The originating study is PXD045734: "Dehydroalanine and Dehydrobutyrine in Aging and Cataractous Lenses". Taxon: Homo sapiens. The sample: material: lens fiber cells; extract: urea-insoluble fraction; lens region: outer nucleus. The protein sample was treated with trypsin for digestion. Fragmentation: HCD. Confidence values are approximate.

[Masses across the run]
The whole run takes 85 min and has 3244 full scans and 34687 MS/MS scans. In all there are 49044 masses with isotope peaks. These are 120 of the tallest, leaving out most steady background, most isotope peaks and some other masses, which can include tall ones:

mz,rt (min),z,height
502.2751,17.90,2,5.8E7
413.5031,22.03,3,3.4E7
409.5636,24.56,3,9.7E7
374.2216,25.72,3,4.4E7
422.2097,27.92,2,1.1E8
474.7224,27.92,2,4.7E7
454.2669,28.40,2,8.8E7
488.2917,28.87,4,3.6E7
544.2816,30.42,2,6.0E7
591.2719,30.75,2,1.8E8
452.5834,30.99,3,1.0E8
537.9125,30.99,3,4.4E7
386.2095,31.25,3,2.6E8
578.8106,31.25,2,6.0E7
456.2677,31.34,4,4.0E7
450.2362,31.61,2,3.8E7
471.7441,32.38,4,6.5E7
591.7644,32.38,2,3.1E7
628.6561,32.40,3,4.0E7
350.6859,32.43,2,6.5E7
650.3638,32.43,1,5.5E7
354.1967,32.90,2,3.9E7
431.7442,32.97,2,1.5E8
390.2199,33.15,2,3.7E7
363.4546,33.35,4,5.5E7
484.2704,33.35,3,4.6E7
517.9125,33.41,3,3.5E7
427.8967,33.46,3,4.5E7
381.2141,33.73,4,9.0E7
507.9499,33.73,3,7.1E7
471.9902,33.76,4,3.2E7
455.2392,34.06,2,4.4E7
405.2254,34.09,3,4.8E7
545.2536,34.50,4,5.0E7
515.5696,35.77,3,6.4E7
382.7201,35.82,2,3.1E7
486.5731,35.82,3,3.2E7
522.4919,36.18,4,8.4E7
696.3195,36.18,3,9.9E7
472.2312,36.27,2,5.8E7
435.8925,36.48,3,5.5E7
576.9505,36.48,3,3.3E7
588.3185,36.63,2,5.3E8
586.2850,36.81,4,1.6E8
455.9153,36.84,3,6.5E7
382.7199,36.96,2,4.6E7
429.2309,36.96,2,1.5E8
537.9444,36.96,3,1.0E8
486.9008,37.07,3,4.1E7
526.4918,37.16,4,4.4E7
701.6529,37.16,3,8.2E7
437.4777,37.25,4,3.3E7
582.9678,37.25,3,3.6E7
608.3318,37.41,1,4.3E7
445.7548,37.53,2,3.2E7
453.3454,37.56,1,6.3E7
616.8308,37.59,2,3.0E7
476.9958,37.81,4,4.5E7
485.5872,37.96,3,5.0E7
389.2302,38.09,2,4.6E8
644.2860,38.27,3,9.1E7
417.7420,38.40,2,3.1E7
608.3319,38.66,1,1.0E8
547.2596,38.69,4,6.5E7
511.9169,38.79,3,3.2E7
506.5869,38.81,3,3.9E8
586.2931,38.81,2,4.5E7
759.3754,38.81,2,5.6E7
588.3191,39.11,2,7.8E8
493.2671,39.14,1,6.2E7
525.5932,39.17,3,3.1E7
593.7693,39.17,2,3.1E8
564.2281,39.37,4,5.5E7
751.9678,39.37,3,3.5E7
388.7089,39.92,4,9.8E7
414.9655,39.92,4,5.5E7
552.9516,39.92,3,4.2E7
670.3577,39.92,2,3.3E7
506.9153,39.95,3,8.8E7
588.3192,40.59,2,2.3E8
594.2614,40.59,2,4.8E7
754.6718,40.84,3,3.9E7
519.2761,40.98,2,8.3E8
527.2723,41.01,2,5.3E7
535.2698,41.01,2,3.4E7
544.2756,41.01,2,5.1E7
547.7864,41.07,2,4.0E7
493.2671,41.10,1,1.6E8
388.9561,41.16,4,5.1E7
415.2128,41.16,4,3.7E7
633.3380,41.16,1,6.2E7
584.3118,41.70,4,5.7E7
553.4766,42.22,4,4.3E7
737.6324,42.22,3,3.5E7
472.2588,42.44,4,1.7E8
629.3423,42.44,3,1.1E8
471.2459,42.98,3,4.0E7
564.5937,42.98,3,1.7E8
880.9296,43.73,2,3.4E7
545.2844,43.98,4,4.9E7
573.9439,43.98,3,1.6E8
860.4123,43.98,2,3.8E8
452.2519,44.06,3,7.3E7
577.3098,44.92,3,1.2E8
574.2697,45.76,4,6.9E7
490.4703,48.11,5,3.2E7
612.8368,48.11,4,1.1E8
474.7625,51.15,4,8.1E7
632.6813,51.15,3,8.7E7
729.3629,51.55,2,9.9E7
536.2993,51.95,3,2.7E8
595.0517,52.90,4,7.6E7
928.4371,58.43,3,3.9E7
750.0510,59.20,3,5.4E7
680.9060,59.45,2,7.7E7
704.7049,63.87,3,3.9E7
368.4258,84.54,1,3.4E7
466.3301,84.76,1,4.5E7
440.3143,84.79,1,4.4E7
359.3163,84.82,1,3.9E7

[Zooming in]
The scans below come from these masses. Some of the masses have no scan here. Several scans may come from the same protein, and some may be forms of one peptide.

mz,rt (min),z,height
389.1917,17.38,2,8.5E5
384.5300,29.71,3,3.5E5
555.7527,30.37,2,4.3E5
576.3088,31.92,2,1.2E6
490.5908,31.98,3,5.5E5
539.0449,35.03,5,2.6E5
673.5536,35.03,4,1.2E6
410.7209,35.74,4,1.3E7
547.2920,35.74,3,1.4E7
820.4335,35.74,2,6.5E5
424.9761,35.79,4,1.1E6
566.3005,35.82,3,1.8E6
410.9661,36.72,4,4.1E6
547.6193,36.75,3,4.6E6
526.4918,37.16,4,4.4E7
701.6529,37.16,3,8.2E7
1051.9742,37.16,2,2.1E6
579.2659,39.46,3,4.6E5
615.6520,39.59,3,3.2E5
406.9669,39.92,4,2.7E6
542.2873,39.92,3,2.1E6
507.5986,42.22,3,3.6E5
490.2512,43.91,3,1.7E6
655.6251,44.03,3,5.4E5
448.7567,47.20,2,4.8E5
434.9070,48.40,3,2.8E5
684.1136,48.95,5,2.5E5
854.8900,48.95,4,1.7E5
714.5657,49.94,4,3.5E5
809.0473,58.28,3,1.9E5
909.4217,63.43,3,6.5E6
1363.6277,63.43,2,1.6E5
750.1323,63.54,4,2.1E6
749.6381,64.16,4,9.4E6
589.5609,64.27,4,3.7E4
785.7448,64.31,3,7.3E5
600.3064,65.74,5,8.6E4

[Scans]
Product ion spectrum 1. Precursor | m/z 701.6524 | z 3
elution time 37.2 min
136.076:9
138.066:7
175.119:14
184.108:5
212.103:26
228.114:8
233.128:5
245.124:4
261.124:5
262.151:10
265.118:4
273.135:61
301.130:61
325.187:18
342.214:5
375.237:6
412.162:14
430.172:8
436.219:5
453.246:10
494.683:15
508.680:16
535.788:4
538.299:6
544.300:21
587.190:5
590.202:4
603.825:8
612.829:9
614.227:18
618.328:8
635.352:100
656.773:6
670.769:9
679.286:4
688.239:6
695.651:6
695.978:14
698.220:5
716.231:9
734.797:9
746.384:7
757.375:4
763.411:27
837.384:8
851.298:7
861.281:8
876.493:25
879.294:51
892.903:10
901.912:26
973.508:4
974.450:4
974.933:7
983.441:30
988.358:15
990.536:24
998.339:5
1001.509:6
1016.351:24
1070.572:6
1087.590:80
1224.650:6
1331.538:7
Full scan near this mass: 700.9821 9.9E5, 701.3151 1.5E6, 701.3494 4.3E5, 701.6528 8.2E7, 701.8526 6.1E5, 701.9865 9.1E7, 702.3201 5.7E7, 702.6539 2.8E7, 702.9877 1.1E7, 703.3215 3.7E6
Assigned peaks:
y5+ 635.35
y9+ 1087.59
a2+ 273.14
b2+ 301.13
b7+ 879.29
y16++ 983.44
y6+ 763.41
internal PN 212.10
y15++ 901.91
y7+ 876.49
b8+ 1016.35
y8+ 990.54
y9++ 544.30
b10++ 614.23
internal PNL 325.19
b8++ 508.68
a8+ 988.36
precursor-NH3+++ 695.98
b3-H2O+ 412.16
y1+ 175.12
y15-H2O++ 892.90
internal PNLQ 453.25
y2+ 262.15
immonium Y 136.08
b12++ 734.80
b11++ 670.77
y10++ 612.83
y14++ 837.38
b3+ 430.17
b7-H2O+ 861.28
y10-H2O++ 603.83
y5-NH3+ 618.33
a7+ 851.30
y6-NH3+ 746.38
y16-NH3++ 974.93
y10+ 1224.65
y4+ 538.30
y9-NH3+ 1070.57
y3+ 375.24
precursor-H2O+++ 695.65
b8-H2O+ 998.34
internal PY-CO 233.13
internal PN-CO 184.11
internal PY 261.12
y2-NH3+ 245.12
b4+ 590.20
y13++ 757.38
y8-NH3+ 973.51
y9-NH3++ 535.79
Suggested sequence: HYEC[Carbamidomethyl]SSDHPNLQPYLSR (99%)
From: Gamma-crystallin D (CRYGD, P07320)

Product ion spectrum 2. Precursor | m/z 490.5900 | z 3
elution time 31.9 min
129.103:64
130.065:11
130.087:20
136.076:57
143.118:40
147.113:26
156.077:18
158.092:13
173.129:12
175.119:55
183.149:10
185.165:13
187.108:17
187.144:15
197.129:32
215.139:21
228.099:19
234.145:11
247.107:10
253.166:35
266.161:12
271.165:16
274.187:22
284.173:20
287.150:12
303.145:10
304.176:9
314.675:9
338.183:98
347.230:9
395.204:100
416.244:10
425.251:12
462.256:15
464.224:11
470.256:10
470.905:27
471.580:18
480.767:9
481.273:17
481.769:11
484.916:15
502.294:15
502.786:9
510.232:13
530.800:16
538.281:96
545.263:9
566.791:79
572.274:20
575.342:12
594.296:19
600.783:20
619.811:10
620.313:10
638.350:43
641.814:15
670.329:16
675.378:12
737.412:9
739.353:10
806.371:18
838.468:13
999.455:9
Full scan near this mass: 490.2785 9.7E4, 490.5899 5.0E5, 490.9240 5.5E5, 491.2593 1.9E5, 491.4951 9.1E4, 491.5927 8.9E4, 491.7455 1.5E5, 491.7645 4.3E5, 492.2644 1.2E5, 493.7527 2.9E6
Assigned peaks:
y2+ 338.18
b8++ 566.79
immonium Y 136.08
y1+ 175.12
b2-NH3+ 253.17
y8++ 600.78
y9-NH3++ 670.33
precursor-NH3+++ 484.92
y3+ 510.23
y1-NH3+ 158.09
b5+ 675.38
b6++ 416.24
y3-NH3++ 247.11
b7++ 480.77
Suggested sequence: IRLYERED[Carbamidomethyl]YR (70%)
From: Gamma-crystallin D (CRYGD, P07320), if the peptide is right

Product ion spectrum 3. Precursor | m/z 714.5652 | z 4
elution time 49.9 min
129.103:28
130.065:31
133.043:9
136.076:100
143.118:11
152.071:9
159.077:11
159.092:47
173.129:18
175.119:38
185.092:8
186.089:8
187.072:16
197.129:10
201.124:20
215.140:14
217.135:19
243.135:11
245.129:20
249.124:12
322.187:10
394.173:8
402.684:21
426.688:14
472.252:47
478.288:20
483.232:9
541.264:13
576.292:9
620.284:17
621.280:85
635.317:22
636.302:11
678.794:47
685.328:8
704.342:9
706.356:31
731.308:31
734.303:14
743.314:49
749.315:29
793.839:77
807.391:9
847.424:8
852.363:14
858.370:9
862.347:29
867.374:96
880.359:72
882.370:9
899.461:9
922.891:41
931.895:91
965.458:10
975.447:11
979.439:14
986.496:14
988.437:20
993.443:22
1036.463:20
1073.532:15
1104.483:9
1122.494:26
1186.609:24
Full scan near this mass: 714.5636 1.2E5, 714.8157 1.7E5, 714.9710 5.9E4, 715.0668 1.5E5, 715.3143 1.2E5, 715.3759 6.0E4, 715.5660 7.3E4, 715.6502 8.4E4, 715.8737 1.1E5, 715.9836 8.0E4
Assigned peaks:
immonium Y 136.08
y13++ 867.37
y14++ 931.90
y9++ 621.28
y12++ 793.84
b7+ 880.36
y11++ 743.31
y10++ 678.79
y14-H2O++ 922.89
y1+ 175.12
b6-H2O+ 731.31
b6+ 749.32
b7-H2O+ 862.35
b9+ 1122.49
b8+ 993.44
y3+ 478.29
y15++ 988.44
internal IE-CO 215.14
y11-H2O++ 734.30
y15-H2O++ 979.44
a7+ 852.36
y8++ 541.26
internal FT 249.12
internal IE 243.14
a8+ 965.46
y2+ 322.19
y4-NH3+ 576.29
y13-H2O++ 858.37
immonium C(cam) 133.04
y5-NH3+ 704.34
b9-H2O+ 1104.48
internal GQ 186.09
Suggested sequence: EDYRGQMIEFTEDC[Carbamidomethyl]SC[Carbamidomethyl]LQDRFR (99%)
From: Gamma-crystallin D (CRYGD, P07320)

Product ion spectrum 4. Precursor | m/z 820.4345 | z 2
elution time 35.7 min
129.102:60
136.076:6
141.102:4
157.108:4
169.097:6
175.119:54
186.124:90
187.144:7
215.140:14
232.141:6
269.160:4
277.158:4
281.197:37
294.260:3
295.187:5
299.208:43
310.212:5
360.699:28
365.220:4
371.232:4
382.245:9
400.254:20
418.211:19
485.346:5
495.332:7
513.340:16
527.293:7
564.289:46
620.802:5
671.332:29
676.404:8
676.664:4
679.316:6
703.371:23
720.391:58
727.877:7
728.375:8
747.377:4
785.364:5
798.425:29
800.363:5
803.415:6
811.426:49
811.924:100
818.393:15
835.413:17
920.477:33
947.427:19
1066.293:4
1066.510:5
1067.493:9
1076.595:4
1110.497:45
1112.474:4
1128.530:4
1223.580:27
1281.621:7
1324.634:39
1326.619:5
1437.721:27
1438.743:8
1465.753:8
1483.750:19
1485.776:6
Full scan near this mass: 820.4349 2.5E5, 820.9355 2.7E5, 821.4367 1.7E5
Assigned peaks:
precursor-NH3++ 811.92
b2+ 186.12
y6+ 720.39
y1+ 175.12
precursor-H2O++ 811.43
y5+ 564.29
y9-NH3+ 1110.50
b3+ 299.21
y11-NH3+ 1324.63
b3-H2O+ 281.20
b8+ 920.48
y11++ 671.33
y10-NH3+ 1223.58
y12-NH3+ 1437.72
y6-NH3+ 703.37
b4+ 400.25
y7++ 418.21
y8-NH3+ 947.43
y7+ 835.41
b5+ 513.34
y7-NH3+ 818.39
internal IT 215.14
b4-H2O+ 382.25
b13+ 1465.75
b6+ 676.40
y12++ isotope 728.38
internal IT-CO 187.14
b5-H2O+ 495.33
y12++ 727.88
b2-NH3+ 169.10
y2+ 232.14
immonium Y 136.08
y10++ 620.80
a5+ 485.35
y1-H2O+ 157.11
internal LY 277.16
Suggested sequence: GKITLYEDRGFQGR (99%)
From: Gamma-crystallin D (CRYGD, P07320)

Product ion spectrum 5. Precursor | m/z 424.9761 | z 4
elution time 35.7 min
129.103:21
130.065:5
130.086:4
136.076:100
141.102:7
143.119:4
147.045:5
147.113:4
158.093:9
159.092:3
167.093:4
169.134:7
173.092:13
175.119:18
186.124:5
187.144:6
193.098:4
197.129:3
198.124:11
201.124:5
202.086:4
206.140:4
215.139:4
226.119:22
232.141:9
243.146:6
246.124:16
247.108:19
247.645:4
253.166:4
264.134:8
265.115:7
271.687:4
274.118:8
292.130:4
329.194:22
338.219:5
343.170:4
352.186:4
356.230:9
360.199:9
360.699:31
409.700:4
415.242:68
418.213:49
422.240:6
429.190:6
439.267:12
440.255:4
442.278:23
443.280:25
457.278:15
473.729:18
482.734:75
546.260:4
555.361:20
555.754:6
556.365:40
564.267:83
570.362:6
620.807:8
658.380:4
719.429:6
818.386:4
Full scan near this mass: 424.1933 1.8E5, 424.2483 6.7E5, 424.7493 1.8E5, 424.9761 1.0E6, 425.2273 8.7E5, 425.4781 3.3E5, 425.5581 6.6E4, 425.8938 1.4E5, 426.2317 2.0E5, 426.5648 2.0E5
Assigned peaks:
immonium Y 136.08
y9++ 564.27
y8++ 482.73
y7++ 418.21
y6++ 360.70
b2-NH3+ 226.12
y8-H2O++ 473.73
y1+ 175.12
b4+ 457.28
b4-H2O+ 439.27
y2+ 232.14
y1-NH3+ 158.09
b3+ 356.23
y3+ 360.20
y10++ 620.81
internal IT-CO 187.14
b2+ 243.15
b5+ 570.36
y9-NH3++ 555.75
b3-H2O+ 338.22
y7-NH3+ 818.39
b4-NH3+ 440.26
y3-NH3+ 343.17
internal IT 215.14
y7-NH3++ 409.70
y6-NH3++ 352.19
internal IT-H2O 197.13
Suggested sequence: [Carbamidomethyl]-GKITLYEDRGFQGR (45%); alternatively GK[Carbamidomethyl]ITLYEDRGFQGR (30%)
These differ only in where the modification sits.
From: Gamma-crystallin D (CRYGD, P07320), if the peptide is right

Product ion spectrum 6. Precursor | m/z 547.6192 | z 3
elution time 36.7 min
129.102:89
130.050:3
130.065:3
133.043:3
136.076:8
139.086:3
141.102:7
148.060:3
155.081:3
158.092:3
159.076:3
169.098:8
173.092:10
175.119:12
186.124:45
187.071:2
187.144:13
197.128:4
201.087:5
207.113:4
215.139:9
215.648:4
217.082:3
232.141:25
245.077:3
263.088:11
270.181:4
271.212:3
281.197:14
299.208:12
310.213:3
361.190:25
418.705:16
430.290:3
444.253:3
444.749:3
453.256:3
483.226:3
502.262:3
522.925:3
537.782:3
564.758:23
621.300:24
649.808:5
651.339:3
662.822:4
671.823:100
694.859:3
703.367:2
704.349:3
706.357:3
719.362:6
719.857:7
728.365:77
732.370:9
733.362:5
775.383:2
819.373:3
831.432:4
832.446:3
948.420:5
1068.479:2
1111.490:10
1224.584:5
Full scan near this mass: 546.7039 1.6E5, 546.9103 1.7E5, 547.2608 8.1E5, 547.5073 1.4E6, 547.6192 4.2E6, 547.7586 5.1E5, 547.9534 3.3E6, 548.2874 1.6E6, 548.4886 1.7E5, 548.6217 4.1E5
Compared with scan 4, the neutral mass is about 0.98 Da heavier. Recurring here: scan 4's b2+, b3+, y1+ and y2+. Moved by the same mass, divided by the ion's charge: scan 4's y7++ to 418.71, y10++ to 621.30, y11++ to 671.82, y12++ to 728.37.
Assigned peaks:
y11++ 671.82
y12++ 728.37
b2+ 186.12
y6++ 361.19
y2+ 232.14
y10++ 621.30
y9++ 564.76
y7++ 418.71
b3-H2O+ 281.20
internal IT-CO 187.14
b3+ 299.21
y1+ 175.12
y9-NH3+ 1111.49
internal IT 215.14
b2-NH3+ 169.10
immonium Y 136.08
b3-H2O++ 141.10
y12-NH3++ 719.86
y12-H2O++ 719.36
y8-NH3+ 948.42
internal IT-H2O 197.13
y11-H2O++ 662.82
a3+ 271.21
internal Q[Deamidated]G-CO 159.08
y7-NH3+ 819.37
y8++ 483.23
internal ED-CO 217.08
y1-NH3+ 158.09
internal ED 245.08
y6-NH3+ 704.35
internal Q[Deamidated]G 187.07
Suggested sequence: GKITLYEDRGFQ[Deamidated]GR (90%)
From: Gamma-crystallin D (CRYGD, P07320)

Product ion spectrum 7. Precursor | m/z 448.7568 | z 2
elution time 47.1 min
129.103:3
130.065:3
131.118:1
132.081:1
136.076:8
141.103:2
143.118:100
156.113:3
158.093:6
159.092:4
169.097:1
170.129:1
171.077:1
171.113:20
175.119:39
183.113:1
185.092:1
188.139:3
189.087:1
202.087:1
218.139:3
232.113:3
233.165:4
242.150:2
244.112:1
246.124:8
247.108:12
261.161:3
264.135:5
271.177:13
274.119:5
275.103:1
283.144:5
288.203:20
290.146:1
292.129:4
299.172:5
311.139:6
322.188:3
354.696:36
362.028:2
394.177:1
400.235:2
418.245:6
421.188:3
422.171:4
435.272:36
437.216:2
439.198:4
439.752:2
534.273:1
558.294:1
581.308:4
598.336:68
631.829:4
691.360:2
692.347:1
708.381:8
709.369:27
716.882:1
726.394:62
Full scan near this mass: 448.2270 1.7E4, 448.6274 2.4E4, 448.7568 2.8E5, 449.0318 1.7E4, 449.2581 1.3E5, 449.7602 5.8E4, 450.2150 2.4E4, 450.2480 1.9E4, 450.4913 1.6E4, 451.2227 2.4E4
Assigned peaks:
a2+ 143.12
y4+ 598.34
y5+ 726.39
y1+ 175.12
y3+ 435.27
y5-NH3+ 709.37
b2+ 171.11
y2+ 288.20
a3+ 271.18
immonium Y 136.08
y3-NH3+ 418.25
y1-NH3+ 158.09
internal YF 311.14
b3+ 299.17
internal QY-CO 264.14
internal YF-CO 283.14
internal FL-CO 233.17
internal QYF 439.20
y4-NH3+ 581.31
internal QY 292.13
internal FL 261.16
internal LQ 242.15
precursor-H2O++ 439.75
Suggested sequence: GLQYFLR (99%)
From: Gamma-crystallin D (CRYGD, P07320)

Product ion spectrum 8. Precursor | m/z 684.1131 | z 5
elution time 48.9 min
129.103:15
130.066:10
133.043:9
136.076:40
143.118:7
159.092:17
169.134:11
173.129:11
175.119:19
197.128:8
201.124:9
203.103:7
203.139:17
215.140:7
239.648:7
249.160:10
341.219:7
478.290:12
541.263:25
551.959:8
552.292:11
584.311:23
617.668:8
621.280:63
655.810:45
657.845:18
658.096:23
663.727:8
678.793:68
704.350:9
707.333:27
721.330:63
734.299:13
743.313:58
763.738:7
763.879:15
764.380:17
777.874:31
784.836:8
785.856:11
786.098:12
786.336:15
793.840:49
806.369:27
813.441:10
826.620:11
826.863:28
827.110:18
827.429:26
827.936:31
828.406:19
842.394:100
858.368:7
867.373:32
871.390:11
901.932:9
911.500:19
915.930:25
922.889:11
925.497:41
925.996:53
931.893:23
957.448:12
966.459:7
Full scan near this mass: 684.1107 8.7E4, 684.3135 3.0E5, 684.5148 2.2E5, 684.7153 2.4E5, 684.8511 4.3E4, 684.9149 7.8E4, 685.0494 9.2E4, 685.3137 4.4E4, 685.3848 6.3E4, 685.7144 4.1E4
Relative to scan 3, this peptide measures about 561.30 Da heavier. Recurring here: that scan's y3+, y8++, y9++, y10++, y11++, y12++, y13++ and y14++.
Assigned peaks:
b13++ 842.39
y10++ 678.79
y9++ 621.28
b11++ 721.33
y11++ 743.31
y12++ 793.84
b10++ 655.81
immonium Y 136.08
y13++ 867.37
b12++ 777.87
b6+ 806.37
y8++ 541.26
b14++ 915.93
y14++ 931.89
y1+ 175.12
y3+ 478.29
b15-H2O++ 957.45
y14-H2O++ 922.89
a2+ 249.16
immonium C(cam) 133.04
y5-NH3+ 704.35
y12-H2O++ 784.84
b15++ 966.46
y13-H2O++ 858.37
y3++ 239.65
Suggested sequence: LYEREDYRGQMIEFTEDC[Carbamidomethyl]SC[Carbamidomethyl]LQDRFR (90%)
From: Gamma-crystallin D (CRYGD, P07320)

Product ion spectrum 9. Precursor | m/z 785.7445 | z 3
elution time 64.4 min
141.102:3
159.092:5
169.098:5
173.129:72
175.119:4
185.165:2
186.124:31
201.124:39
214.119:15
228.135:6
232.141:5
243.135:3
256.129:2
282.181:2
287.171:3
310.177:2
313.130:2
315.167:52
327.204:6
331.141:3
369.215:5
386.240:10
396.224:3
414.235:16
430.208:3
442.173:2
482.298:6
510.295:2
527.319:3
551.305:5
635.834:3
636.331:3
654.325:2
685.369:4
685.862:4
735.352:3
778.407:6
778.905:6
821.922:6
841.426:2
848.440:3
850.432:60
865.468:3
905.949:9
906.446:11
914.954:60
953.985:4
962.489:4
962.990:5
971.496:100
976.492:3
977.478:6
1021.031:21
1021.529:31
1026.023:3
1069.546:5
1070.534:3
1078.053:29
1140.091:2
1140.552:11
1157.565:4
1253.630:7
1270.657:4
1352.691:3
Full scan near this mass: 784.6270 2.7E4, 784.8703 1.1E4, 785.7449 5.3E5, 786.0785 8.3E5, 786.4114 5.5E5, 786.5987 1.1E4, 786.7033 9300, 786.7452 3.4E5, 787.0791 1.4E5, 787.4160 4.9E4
Assigned peaks:
y16++ 971.50
a2+ 173.13
y15++ 914.95
y14++ 850.43
b3+ 315.17
b2+ 201.12
internal NV-CO 186.12
y17++ isotope 1021.53
y18++ 1078.05
y17++ 1021.03
b4+ 414.24
internal NV 214.12
y15-NH3++ 906.45
y9-NH3+ 1140.55
a4+ 386.24
y15-H2O++ 905.95
y10-NH3+ 1253.63
y13++ 821.92
y12++ isotope 778.91
y8-NH3+ 977.48
internal LN 228.14
y12++ 778.41
internal LNV 327.20
y2+ 232.14
immonium W 159.09
y18-NH3++ 1069.55
y4+ 551.31
y16-NH3++ 962.99
y10+ 1270.66
y9+ 1157.57
y11++ 685.37
y16-H2O++ 962.49
y1+ 175.12
b5+ 527.32
y11-NH3+ 1352.69
a3+ 287.17
y10++ isotope 636.33
b4-H2O+ 396.22
y7+ 865.47
y7-NH3+ 848.44
y10++ 635.83
internal GSWV 430.21
internal GSW 331.14
y6-NH3+ 735.35
internal LE 243.14
y8-H2O+ 976.49
b5-NH3+ 510.30
internal GSW-H2O 313.13
y14-H2O++ 841.43
Suggested sequence: SLNVLEGSWVLYELSNYRGR (99%)
From: Gamma-crystallin D (CRYGD, P07320)

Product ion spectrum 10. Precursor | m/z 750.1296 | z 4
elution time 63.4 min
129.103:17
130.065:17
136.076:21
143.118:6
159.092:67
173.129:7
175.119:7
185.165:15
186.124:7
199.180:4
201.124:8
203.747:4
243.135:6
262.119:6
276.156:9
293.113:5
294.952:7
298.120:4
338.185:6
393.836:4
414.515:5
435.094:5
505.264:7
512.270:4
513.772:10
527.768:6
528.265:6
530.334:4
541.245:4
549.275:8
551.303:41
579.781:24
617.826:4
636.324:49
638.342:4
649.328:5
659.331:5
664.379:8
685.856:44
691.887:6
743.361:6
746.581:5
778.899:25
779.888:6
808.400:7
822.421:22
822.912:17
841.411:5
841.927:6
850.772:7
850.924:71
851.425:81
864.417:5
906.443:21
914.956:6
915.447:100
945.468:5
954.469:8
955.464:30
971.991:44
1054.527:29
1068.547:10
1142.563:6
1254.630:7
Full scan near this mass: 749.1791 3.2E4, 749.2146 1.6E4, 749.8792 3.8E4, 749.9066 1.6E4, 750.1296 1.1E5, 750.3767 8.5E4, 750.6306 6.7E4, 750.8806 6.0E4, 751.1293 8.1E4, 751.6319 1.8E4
Assigned peaks:
y15++ 915.45
y14++ isotope 851.43
y14++ 850.92
immonium W 159.09
y10++ 636.32
y16++ 971.99
y11++ 685.86
y4+ 551.30
b8+ 955.46
b9+ 1054.53
y12++ 778.90
y9++ 579.78
y13++ 822.42
immonium Y 136.08
y15-H2O++ 906.44
y4++ 276.16
internal SL 201.12
y1+ 175.12
internal SL-CO 173.13
internal VLYE 505.26
internal EI 243.14
b2+ 262.12
y14-H2O++ 841.93
b9++ 527.77
internal IHS 338.19
internal YE 293.11
Suggested sequence: FNEIHSLNVLEGSWVLYELSN[Deamidated]YRGR isolated at M+1 (90%)
From: Gamma-crystallin D (CRYGD, P07320)

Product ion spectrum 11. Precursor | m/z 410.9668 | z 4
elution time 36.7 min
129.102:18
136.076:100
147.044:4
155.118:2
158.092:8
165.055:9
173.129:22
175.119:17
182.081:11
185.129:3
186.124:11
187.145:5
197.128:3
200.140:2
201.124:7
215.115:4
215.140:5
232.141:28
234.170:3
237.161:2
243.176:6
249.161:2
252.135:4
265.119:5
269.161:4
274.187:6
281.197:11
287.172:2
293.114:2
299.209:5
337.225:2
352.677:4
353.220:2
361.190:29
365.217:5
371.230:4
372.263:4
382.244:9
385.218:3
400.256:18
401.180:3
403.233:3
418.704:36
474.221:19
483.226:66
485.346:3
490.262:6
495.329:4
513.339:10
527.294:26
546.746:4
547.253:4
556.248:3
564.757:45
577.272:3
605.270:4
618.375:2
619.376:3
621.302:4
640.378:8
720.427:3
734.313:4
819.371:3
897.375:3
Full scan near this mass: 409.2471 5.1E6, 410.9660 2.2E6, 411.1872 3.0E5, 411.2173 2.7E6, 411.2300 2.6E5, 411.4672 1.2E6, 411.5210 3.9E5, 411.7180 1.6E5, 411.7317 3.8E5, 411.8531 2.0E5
The same neutral mass as scan 6, in a different charge state and at about the same time. The peaks in common include scan 6's b2+, b3+, y1+, y2+, y7++, y8++, y9++ and y10++.
Assigned peaks:
immonium Y 136.08
y8++ 483.23
y9++ 564.76
y7++ 418.70
y2+ 232.14
y8-H2O++ 474.22
b4+ 400.26
y1+ 175.12
b2+ 186.12
b3-H2O+ 281.20
b5+ 513.34
b4-H2O+ 382.24
y1-NH3+ 158.09
b3+ 299.21
internal IT 215.14
internal YE-CO 265.12
internal IT-CO 187.15
b5-H2O+ 495.33
y10++ 621.30
y2-NH3+ 215.12
a4+ 372.26
y6-NH3++ 352.68
y7-NH3+ 819.37
y9-NH3++ 556.25
internal IT-H2O 197.13
internal EDR 401.18
a5+ 485.35
internal YE 293.11
Suggested sequence: GKITLYEDRGFQ[Deamidated]GR (95%)
From: Gamma-crystallin D (CRYGD, P07320)

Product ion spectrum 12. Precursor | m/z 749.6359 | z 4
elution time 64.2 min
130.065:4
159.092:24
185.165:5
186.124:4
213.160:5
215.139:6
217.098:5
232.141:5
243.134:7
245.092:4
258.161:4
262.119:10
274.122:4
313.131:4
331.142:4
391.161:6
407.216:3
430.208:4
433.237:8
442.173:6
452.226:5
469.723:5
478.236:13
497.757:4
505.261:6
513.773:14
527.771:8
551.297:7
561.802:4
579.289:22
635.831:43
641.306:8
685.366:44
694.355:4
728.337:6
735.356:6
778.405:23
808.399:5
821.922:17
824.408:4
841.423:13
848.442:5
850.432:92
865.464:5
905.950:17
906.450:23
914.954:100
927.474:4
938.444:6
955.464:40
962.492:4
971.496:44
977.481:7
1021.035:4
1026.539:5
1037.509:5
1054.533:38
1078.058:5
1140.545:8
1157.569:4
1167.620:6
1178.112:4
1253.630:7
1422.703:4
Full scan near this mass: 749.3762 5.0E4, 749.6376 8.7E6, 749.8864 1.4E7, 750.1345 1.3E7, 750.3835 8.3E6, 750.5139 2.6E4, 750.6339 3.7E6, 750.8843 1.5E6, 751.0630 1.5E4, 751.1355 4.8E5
Compared with scan 9, the neutral mass is about 640.30 Da heavier. Shared peaks include scan 9's y11++, y12++, y13++, y14++, y15++, y16++, y17++ and y18++. Shifted by that mass: that scan's b2+ to 841.42 (b7+ here), b3+ to 955.46 (b8+ here), b4+ to 1054.53 (b9+ here), b5+ to 1167.62 (b10+ here).
Assigned peaks:
y15++ 914.95
y14++ 850.43
y16++ 971.50
y11++ 685.37
y10++ 635.83
b8+ 955.46
b9+ 1054.53
immonium W 159.09
y12++ 778.41
y15-H2O++ isotope 906.45
y9++ 579.29
y15-H2O++ 905.95
y13++ 821.92
b7+ 841.42
b8++ 478.24
b2+ 262.12
b5+ 641.31
b9++ 527.77
y7++ 433.24
y9-NH3+ 1140.55
internal EI 243.13
y10-NH3+ 1253.63
y8-NH3+ 977.48
y6-NH3+ 735.36
b3+ 391.16
internal EI-CO 215.14
b10+ 1167.62
b6+ 728.34
b8-NH3+ 938.44
b8-NH3++ 469.72
y18++ 1078.06
b9-NH3+ 1037.51
internal HSLN 452.23
y2+ 232.14
y7-NH3+ 848.44
a9+ 1026.54
y7+ 865.46
internal VL 213.16
internal VL-CO 185.17
y8++ 497.76
y20++ 1178.11
internal GSW-H2O 313.13
y17++ 1021.04
a8+ 927.47
internal GSW 331.14
y16-H2O++ 962.49
b2-NH3+ 245.09
internal SW 274.12
internal GSWV 430.21
y9+ 1157.57
b13-H2O+ 1422.70
Suggested sequence: FNEIHSLNVLEGSWVLYELSNYRGR (99%)
From: Gamma-crystallin D (CRYGD, P07320)

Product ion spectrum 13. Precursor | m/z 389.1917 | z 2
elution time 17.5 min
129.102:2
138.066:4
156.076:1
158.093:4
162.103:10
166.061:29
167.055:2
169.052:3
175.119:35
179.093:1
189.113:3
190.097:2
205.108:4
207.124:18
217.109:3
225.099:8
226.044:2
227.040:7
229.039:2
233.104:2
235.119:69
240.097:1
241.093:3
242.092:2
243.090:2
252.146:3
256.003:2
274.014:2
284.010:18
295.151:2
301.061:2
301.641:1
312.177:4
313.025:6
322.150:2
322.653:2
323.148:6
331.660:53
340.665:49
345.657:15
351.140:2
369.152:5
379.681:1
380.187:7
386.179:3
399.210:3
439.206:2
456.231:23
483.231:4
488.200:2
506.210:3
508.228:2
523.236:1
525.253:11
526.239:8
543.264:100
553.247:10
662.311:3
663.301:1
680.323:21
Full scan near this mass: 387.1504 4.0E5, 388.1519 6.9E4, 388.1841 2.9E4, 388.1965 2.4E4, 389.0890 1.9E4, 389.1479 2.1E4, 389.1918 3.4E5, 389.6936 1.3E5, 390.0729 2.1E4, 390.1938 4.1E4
Assigned peaks:
y5+ 543.26
b2+ 235.12
y6-H2O++ 331.66
y6++ 340.67
y1+ 175.12
y4+ 456.23
y6+ 680.32
a2+ 207.12
y5-H2O+ 525.25
y5-NH3+ 526.24
internal HS 225.10
precursor-H2O++ 380.19
internal HSGS 369.15
y1-NH3+ 158.09
y2+ 312.18
b2-H2O+ 217.11
y6-H2O+ 662.31
y3+ 399.21
y4-NH3+ 439.21
y2-NH3+ 295.15
b3+ 322.15
y6-NH3+ 663.30
Suggested sequence: PHSGSHR (99%)
From: Gamma-crystallin D (CRYGD, P07320)

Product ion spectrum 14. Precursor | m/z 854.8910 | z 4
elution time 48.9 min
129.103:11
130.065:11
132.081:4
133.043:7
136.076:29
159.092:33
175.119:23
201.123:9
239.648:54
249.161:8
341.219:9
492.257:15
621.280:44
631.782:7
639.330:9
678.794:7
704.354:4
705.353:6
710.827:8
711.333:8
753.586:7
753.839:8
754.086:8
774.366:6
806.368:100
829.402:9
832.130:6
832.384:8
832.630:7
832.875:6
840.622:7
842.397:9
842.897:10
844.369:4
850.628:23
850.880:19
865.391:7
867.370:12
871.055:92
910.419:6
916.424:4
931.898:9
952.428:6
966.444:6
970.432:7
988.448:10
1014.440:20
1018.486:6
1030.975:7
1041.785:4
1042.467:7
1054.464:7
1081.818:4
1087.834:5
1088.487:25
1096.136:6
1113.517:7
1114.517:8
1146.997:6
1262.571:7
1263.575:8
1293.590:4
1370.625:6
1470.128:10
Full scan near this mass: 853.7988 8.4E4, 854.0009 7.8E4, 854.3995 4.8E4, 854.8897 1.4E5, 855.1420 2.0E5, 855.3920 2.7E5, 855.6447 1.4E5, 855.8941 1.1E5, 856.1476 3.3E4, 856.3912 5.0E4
Same neutral mass as scan 8, at another charge and at about the same time. Shared peaks include that scan's b13++, b15++, y1+, y3++, y9++, y10++, y13++ and y14++.
Assigned peaks:
b6+ 806.37
y20+++ 871.06
y3++ 239.65
y9++ 621.28
immonium Y 136.08
b17++ 1088.49
y1+ 175.12
precursor-NH3++++ 850.63
precursor-NH3++++ isotope 850.88
y13++ 867.37
b23++ 1470.13
b13++ isotope 842.90
y14++ 931.90
b13++ 842.40
y23++++ isotope 753.84
y23++++ 2nd isotope 754.09
a2+ 249.16
b16++ 1030.98
y23++++ 753.59
immonium C(cam) 133.04
y10++ 678.79
b15++ 966.44
y5-NH3+ 704.35
b10-NH3+ 1293.59
Suggested sequence: LYEREDYRGQMIEFTEDC[Carbamidomethyl]SC[Carbamidomethyl]LQDRFR (90%)
From: Gamma-crystallin D (CRYGD, P07320)

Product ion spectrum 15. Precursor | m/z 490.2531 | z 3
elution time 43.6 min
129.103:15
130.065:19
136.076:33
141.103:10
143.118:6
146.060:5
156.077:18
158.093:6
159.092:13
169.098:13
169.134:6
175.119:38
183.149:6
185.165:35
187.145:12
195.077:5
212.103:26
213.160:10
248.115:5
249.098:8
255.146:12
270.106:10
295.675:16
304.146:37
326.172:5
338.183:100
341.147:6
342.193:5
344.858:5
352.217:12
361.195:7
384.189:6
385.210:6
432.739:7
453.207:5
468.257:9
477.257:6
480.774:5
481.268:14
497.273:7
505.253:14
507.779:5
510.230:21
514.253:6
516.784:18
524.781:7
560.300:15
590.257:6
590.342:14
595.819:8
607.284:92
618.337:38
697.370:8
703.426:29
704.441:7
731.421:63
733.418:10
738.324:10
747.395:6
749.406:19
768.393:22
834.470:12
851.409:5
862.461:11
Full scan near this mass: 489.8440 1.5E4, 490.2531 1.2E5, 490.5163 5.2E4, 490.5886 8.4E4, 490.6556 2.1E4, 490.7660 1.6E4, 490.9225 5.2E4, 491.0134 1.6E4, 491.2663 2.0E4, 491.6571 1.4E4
Assigned peaks:
y2+ 338.18
y5+ 607.28
b6+ 731.42
y1+ 175.12
b5+ 618.34
y5++ 304.15
immonium Y 136.08
a6+ 703.43
y4+ 510.23
a5+ 590.34
b4+ 505.25
a7+ 834.47
b7+ 862.46
y6+ 738.32
a4+ 477.26
y1-NH3+ 158.09
y5-NH3+ 590.26
y3+ 453.21
b3+ 342.19
y7+ 851.41
Suggested sequence: GRQYLLMPGDYR (99%)
From: Gamma-crystallin D (CRYGD, P07320)

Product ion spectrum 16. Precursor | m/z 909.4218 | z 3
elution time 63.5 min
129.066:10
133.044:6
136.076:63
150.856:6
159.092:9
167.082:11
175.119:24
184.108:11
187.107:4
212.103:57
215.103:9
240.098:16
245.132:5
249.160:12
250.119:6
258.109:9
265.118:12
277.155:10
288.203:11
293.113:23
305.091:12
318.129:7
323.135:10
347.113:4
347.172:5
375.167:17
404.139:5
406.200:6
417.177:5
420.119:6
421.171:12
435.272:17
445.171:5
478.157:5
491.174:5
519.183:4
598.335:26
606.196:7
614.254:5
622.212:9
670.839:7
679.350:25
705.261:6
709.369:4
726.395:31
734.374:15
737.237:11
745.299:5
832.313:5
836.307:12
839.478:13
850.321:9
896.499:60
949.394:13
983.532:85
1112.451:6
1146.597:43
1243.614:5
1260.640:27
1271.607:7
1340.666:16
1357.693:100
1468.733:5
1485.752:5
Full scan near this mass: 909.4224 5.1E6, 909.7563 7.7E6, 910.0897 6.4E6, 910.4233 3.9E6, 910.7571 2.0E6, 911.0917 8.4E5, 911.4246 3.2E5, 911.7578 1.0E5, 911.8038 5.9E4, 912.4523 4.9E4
Compared with scan 7, the neutral mass is about 1829.74 Da heavier. Recurring here: scan 7's y1+, y2+, y3+, y4+ and y5+.
Assigned peaks:
y11+ 1357.69
y8+ 983.53
immonium Y 136.08
y7+ 896.50
internal PN 212.10
y9+ 1146.60
y5+ 726.40
y10+ 1260.64
y4+ 598.34
y11++ 679.35
y1+ 175.12
internal YE 293.11
y3+ 435.27
internal PNY 375.17
y11-NH3+ 1340.67
internal EQ-H2O 240.10
y12-H2O++ 734.37
b8+ 949.39
y6+ 839.48
internal YE-CO 265.12
internal YEQ 421.17
internal LY-CO 249.16
internal SGC[Carbamidomethyl] 305.09
b7+ 836.31
y2+ 288.20
internal PN-CO 184.11
internal LY 277.16
internal EQ 258.11
b2+ 215.10
immonium W 159.09
y11-NH3++ 670.84
internal WM 318.13
internal DSGC[Carbamidomethyl] 420.12
b6+ 705.26
b9+ 1112.45
immonium C(cam) 133.04
internal LYE 406.20
internal SGC[Carbamidomethyl]W 491.17
internal ML 245.13
internal C[Carbamidomethyl]WM 478.16
y12-NH3+ 1468.73
internal GC[Carbamidomethyl]W 404.14
y10-NH3+ 1243.61
y12+ 1485.75
y5-NH3+ 709.37
b5+ 519.18
a2+ 187.11
Suggested sequence: VDSGC[Carbamidomethyl]WMLYEQPNYSGLQYFLR (99%)
From: Gamma-crystallin D (CRYGD, P07320)

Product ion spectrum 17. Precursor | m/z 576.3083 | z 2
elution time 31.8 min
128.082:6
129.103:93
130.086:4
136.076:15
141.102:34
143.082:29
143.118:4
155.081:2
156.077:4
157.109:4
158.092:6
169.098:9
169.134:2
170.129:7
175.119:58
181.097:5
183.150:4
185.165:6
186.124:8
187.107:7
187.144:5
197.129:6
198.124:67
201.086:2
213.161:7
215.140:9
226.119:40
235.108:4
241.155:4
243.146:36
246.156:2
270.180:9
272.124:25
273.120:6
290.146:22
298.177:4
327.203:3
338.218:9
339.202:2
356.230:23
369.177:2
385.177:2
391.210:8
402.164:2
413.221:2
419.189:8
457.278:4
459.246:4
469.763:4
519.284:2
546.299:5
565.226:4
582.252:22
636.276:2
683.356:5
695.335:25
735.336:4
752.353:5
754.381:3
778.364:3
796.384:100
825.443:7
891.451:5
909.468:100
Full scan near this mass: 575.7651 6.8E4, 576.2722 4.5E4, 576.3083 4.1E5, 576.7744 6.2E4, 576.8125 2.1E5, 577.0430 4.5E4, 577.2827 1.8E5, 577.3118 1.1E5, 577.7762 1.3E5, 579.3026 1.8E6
Assigned peaks:
y7+ 909.47
y6+ 796.38
y1+ 175.12
b2-NH3+ 226.12
b2+ 243.15
y5+ 695.34
b3+ 356.23
y4+ 582.25
y2+ 290.15
immonium Y 136.08
internal IT 215.14
b3-H2O+ 338.22
y3+ 419.19
internal IT-H2O 197.13
y1-NH3+ 158.09
y2-NH3+ 273.12
internal IT-CO 187.14
y7-H2O+ 891.45
y4-NH3+ 565.23
b4+ 457.28
y1-H2O+ 157.11
b3-NH3+ 339.20
y3-NH3+ 402.16
y8++ 519.28
Suggested sequence: [Carbamidomethyl]-GKITLYEDR (75%); alternatively GK[Carbamidomethyl]ITLYEDR (10%)
These differ only in where the modification sits.
From: Gamma-crystallin D (CRYGD, P07320)

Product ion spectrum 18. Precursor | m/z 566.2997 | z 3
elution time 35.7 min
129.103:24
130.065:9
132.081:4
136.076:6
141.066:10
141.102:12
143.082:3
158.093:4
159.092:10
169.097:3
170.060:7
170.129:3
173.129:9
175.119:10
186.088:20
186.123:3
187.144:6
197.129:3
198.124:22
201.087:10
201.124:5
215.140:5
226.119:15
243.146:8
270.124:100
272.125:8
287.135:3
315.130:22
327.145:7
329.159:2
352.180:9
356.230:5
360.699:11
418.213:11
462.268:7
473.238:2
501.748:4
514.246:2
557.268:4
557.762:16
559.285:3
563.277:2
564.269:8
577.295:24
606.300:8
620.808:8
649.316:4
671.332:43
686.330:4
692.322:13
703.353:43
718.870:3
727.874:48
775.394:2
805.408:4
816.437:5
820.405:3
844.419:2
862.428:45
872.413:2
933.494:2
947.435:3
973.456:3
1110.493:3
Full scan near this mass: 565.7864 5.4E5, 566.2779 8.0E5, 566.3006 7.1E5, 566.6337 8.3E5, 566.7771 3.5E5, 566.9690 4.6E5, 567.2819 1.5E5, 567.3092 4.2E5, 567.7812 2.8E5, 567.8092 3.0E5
Against scan 4, this peptide measures about 57.02 Da heavier. The peaks in common include scan 4's y1+, y7++, y10++, y11++ and y12++. Shifted by that mass: scan 4's b2+ to 243.15, b3+ to 356.23.
Assigned peaks:
y12++ 727.87
y11++ 671.33
b2-NH3+ 226.12
y6++ 360.70
y7++ 418.21
y1+ 175.12
y10++ 620.81
y9++ 564.27
b2+ 243.15
immonium Y 136.08
b3+ 356.23
y1-NH3+ 158.09
y9-NH3+ 1110.49
y12-H2O++ 718.87
y8-NH3+ 947.44
internal DRG 329.16
Suggested sequence: GK[Carbamidomethyl]ITLYEDRGFQGR (65%); alternatively [Carbamidomethyl]-GKITLYEDRGFQGR (10%)
These differ only in where the modification sits.
From: Gamma-crystallin D (CRYGD, P07320), if the peptide is right

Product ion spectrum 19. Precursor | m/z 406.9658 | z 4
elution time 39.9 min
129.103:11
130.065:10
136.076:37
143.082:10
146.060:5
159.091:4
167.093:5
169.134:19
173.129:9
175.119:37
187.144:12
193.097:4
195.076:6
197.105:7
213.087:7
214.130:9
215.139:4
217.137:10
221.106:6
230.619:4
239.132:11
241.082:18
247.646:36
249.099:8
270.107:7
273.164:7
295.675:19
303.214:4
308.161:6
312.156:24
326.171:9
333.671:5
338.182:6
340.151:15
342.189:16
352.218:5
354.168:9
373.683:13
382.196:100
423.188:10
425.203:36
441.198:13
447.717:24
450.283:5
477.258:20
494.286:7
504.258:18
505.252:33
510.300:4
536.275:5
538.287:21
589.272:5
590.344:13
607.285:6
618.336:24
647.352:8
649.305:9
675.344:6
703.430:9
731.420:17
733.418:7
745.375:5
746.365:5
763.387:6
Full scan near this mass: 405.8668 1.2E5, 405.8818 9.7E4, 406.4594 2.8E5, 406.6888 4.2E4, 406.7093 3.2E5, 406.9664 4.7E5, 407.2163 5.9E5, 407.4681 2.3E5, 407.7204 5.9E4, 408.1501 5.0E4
Against scan 15, the neutral mass is about 156.10 Da heavier. The peaks in common include that scan's b3+, b4+, b5+, b6+ and y1+. Shifted by that mass, divided by the ion's charge: that scan's y2+ to 494.29 (y3+ here), y5+ to 763.39 (y6+ here), y5++ to 382.20 (y6++ here).
Assigned peaks:
y6++ 382.20
y1+ 175.12
immonium Y 136.08
y3++ 247.65
b4+ 505.25
y7++ 447.72
b5+ 618.34
y3-NH3+ 477.26
y8++ 504.26
b6+ 731.42
b3+ 342.19
y6-NH3++ 373.68
a5+ 590.34
y3-NH3++ 239.13
y5-NH3+ 649.31
a6+ 703.43
b2+ 214.13
internal PGD 270.11
y3+ 494.29
b2-NH3+ 197.11
y6+ 763.39
y6-NH3+ 746.37
internal PGDYR 589.27
y5++ 333.67
y6-H2O+ 745.38
Suggested sequence: GRQYLLMPGDYRR (99%)
From: Gamma-crystallin D (CRYGD, P07320)

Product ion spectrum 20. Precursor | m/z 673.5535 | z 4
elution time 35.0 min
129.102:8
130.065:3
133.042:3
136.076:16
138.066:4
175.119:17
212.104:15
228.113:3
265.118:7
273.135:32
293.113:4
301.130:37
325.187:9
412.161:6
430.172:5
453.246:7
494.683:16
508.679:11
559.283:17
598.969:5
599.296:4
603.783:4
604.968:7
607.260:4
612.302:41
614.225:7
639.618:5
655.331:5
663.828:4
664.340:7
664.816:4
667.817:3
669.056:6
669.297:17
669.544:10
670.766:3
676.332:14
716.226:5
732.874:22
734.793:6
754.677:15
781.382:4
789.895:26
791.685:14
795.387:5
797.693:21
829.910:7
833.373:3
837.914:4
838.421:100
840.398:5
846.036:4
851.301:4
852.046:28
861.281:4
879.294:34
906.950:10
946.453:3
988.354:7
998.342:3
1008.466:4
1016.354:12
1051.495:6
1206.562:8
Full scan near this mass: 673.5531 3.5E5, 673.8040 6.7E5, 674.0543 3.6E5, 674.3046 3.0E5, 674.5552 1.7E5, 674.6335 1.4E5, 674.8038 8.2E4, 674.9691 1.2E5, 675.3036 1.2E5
Against scan 1, this peptide measures about 588.25 Da heavier. Recurring here: scan 1's b3+, b7+, b8+, b8++, b10++, b11++, b12++ and y1+. Shifted by that mass, divided by the ion's charge: that scan's y9++ to 838.42 (y14++ here), y10++ to 906.95 (y15++ here), y13++ to 1051.50 (y18++ here).
Assigned peaks:
y14++ 838.42
y10++ 612.30
b2+ 301.13
b7+ 879.29
a2+ 273.14
y21+++ 852.05
y13++ 789.90
y12++ 732.87
y20+++ 797.69
precursor-NH3++++ 669.30
y1+ 175.12
y14+++ 559.28
immonium Y 136.08
internal PN 212.10
y19+++ 754.68
y11++ 676.33
b8+ 1016.35
b8++ 508.68
precursor-NH3++++ isotope 669.54
y15++ 906.95
internal PNL 325.19
y10-NH3+ 1206.56
b10++ 614.23
a8+ 988.35
internal PNLQ 453.25
y15+++ 604.97
y14-NH3++ 829.91
internal YE-CO 265.12
y18++ 1051.50
b3-H2O+ 412.16
b12++ 734.79
b3+ 430.17
b7-H2O+ 861.28
y13-NH3++ 781.38
y10-NH3++ 603.78
y5+ 607.26
a7+ 851.30
internal YE 293.11
y11-NH3++ 667.82
b8-H2O+ 998.34
y7-NH3+ 833.37
b11++ 670.77
immonium C(cam) 133.04
y8-NH3+ 946.45
Suggested sequence: HYEC[Carbamidomethyl]SSDHPNLQPYLSRC[Carbamidomethyl]NSAR (99%)
From: Gamma-crystallin D (CRYGD, P07320)

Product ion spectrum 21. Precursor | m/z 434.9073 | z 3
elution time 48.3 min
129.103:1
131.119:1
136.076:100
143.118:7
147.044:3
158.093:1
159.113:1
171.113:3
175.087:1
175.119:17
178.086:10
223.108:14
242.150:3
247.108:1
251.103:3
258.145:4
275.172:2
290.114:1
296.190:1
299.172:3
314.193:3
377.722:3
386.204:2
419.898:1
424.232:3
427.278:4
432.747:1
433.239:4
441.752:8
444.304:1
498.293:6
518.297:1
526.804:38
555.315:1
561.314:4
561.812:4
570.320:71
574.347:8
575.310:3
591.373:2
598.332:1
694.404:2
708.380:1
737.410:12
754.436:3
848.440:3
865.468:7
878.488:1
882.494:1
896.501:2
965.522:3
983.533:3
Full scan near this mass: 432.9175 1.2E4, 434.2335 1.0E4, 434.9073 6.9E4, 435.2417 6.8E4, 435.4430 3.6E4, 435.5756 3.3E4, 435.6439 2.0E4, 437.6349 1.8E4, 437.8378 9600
Assigned peaks:
immonium Y 136.08
y9++ 570.32
y8++ 526.80
y1+ 175.12
a2+ 223.11
y5-NH3+ 737.41
y6++ 441.75
y4-NH3+ 574.35
internal GL-CO 143.12
y6-NH3+ 865.47
y7++ 498.29
y6-NH3++ 433.24
y9-NH3++ 561.81
y3-NH3+ 427.28
y9-H2O++ 561.31
internal SGL 258.15
y5++ 377.72
b2+ 251.10
internal LQ 242.15
y5+ 754.44
internal GL 171.11
internal GLQ 299.17
y2-NH3+ 314.19
y4+ 591.37
internal SGLQ 386.20
y1-NH3+ 158.09
b3-H2O+ 290.11
y6+ 882.49
y3+ 444.30
y4++ 296.19
Suggested sequence: YSGLQYFLRR (99%)
From: Gamma-crystallin D (CRYGD, P07320)

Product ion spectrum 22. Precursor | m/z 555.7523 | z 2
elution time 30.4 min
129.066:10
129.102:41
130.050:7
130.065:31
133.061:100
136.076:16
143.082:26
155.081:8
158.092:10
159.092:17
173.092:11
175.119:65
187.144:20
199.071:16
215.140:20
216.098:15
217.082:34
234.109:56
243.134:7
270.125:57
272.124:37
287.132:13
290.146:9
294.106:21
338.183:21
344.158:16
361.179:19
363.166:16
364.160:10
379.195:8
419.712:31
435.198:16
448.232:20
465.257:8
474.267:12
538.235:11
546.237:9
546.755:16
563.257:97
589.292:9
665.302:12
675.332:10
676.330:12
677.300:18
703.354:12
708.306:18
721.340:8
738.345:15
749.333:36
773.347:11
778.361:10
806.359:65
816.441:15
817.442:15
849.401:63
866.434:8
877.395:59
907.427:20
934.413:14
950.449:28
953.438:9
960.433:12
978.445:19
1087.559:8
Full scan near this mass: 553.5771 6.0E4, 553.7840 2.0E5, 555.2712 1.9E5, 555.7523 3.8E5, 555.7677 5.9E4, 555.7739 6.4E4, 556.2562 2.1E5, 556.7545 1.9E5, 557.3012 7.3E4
Assigned peaks:
y1+ 133.06
b4+ 563.26
b6+ 806.36
a7+ 849.40
b7+ 877.40
y2+ 234.11
b5+ 749.33
y2-NH3+ 217.08
a8+ 950.45
b3+ 448.23
b8+ 978.45
immonium W 159.09
y4-H2O+ 344.16
immonium Y 136.08
y2-H2O+ 216.10
y3-H2O+ 287.13
b8-H2O+ 960.43
internal AT 173.09
a6+ 778.36
internal GA 129.07
b4-NH3+ 546.24
internal AT-H2O 155.08
a5+ 721.34
Suggested sequence: RYQDWGATN (99%)
From: Gamma-crystallin D (CRYGD, P07320)

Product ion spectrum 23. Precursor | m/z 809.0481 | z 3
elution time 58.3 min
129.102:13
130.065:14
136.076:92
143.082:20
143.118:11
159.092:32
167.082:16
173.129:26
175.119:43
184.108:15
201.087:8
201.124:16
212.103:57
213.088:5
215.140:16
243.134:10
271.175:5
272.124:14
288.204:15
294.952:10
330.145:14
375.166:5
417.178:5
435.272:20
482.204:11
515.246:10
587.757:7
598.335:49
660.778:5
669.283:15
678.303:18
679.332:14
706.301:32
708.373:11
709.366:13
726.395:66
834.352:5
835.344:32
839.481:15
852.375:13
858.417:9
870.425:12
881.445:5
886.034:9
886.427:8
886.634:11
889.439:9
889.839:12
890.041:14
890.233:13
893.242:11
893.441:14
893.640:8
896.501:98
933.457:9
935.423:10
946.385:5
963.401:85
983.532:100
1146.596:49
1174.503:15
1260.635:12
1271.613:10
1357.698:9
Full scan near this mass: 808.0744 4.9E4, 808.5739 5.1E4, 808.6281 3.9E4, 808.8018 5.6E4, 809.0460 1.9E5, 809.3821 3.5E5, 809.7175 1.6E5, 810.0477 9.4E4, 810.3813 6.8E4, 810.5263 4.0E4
Compared with scan 16, this peptide measures about 301.12 Da lighter. Recurring here: that scan's y4+, y5+, y6+, y7+, y8+, y9+, y10+ and y11+.
Assigned peaks:
y8+ 983.53
y7+ 896.50
immonium Y 136.08
y5+ 726.40
internal PN 212.10
y4+ 598.34
y9+ 1146.60
y1+ 175.12
immonium W 159.09
y3+ 435.27
internal PN-CO 184.11
y6+ 839.48
y2+ 288.20
y5-NH3+ 709.37
y10+ 1260.64
y11+ 1357.70
y14++ 889.44
y2-NH3+ 271.18
internal PNY 375.17
Suggested sequence: GC[Carbamidomethyl]WMLYEQPNYSGLQYFLR (99%)
From: Gamma-crystallin D (CRYGD, P07320)

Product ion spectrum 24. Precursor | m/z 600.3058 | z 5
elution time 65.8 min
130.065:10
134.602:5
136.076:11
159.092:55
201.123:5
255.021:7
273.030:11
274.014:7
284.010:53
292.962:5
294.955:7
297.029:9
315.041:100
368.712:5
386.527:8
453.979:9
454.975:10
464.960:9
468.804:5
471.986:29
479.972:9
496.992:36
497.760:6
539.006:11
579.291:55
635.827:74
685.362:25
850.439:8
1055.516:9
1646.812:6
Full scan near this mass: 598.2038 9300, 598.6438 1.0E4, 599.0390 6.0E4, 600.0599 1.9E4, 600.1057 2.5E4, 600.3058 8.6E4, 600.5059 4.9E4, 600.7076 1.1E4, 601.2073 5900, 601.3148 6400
Assigned peaks:
y10++ 635.83
immonium W 159.09
y9++ 579.29
y11++ 685.36
immonium Y 136.08
b9+ 1055.52
y14++ 850.44
y9+++ 386.53
y8++ 497.76
internal SL 201.12
Suggested sequence: FN[Deamidated]EIHSLNVLEGSWVLYELSNYRGR isolated at M+1 (55%); alternatively FNEIHSLN[Deamidated]VLEGSWVLYELSNYRGR isolated at M+1 (30%)
From: Gamma-crystallin D (CRYGD, P07320)

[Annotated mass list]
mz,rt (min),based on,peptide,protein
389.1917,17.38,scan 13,PHSGSHR,CRYGD
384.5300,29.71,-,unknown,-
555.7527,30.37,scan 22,RYQDWGATN,CRYGD
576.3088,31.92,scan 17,[Carbamidomethyl]-GKITLYEDR (site uncertain),CRYGD
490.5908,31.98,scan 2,IRLYERED[Carbamidomethyl]YR (uncertain),"CRYGD, if the peptide is right"
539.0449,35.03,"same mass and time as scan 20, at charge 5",HYEC[Carbamidomethyl]SSDHPNLQPYLSRC[Carbamidomethyl]NSAR,CRYGD
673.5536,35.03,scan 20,HYEC[Carbamidomethyl]SSDHPNLQPYLSRC[Carbamidomethyl]NSAR,CRYGD
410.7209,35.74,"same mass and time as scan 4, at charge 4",GKITLYEDRGFQGR,CRYGD
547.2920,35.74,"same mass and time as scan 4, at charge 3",GKITLYEDRGFQGR,CRYGD
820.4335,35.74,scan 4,GKITLYEDRGFQGR,CRYGD
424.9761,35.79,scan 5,[Carbamidomethyl]-GKITLYEDRGFQGR (only a guess),"CRYGD, if the peptide is right"
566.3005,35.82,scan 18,GK[Carbamidomethyl]ITLYEDRGFQGR (uncertain),"CRYGD, if the peptide is right"
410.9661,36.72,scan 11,GKITLYEDRGFQ[Deamidated]GR,CRYGD
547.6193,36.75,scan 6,GKITLYEDRGFQ[Deamidated]GR,CRYGD
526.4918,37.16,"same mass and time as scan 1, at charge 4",HYEC[Carbamidomethyl]SSDHPNLQPYLSR,CRYGD
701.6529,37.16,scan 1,HYEC[Carbamidomethyl]SSDHPNLQPYLSR,CRYGD
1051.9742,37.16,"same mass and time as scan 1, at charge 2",HYEC[Carbamidomethyl]SSDHPNLQPYLSR,CRYGD
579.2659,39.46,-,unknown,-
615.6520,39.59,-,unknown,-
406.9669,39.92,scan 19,GRQYLLMPGDYRR,CRYGD
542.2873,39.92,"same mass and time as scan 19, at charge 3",GRQYLLMPGDYRR,CRYGD
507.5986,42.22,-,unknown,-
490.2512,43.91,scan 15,GRQYLLMPGDYR,CRYGD
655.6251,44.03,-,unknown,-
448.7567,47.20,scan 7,GLQYFLR,CRYGD
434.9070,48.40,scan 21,YSGLQYFLRR,CRYGD
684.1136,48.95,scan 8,LYEREDYRGQMIEFTEDC[Carbamidomethyl]SC[Carbamidomethyl]LQDRFR,CRYGD
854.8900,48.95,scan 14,LYEREDYRGQMIEFTEDC[Carbamidomethyl]SC[Carbamidomethyl]LQDRFR,CRYGD
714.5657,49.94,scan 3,EDYRGQMIEFTEDC[Carbamidomethyl]SC[Carbamidomethyl]LQDRFR,CRYGD
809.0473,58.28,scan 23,GC[Carbamidomethyl]WMLYEQPNYSGLQYFLR,CRYGD
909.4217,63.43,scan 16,VDSGC[Carbamidomethyl]WMLYEQPNYSGLQYFLR,CRYGD
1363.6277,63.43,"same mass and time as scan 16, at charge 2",VDSGC[Carbamidomethyl]WMLYEQPNYSGLQYFLR,CRYGD
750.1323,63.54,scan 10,FNEIHSLNVLEGSWVLYELSN[Deamidated]YRGR isolated at M+1,CRYGD
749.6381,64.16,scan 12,FNEIHSLNVLEGSWVLYELSNYRGR,CRYGD
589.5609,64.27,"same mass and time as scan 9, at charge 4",SLNVLEGSWVLYELSNYRGR,CRYGD
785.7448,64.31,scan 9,SLNVLEGSWVLYELSNYRGR,CRYGD
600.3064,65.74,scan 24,FN[Deamidated]EIHSLNVLEGSWVLYELSNYRGR isolated at M+1 (uncertain),CRYGD

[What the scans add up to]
- Scans 1, 3, 4, 6, 7, 8, 9, 10, 11, 12, 13, 14, 15, 16, 17, 19, 20, 21, 22, 23 and 24: 16 peptides of Gamma-crystallin D (CRYGD, P07320). These scans cover residues 2-60, 83-89 and 92-161 of its 174 residues. Scans 2, 5 and 18 may belong here too.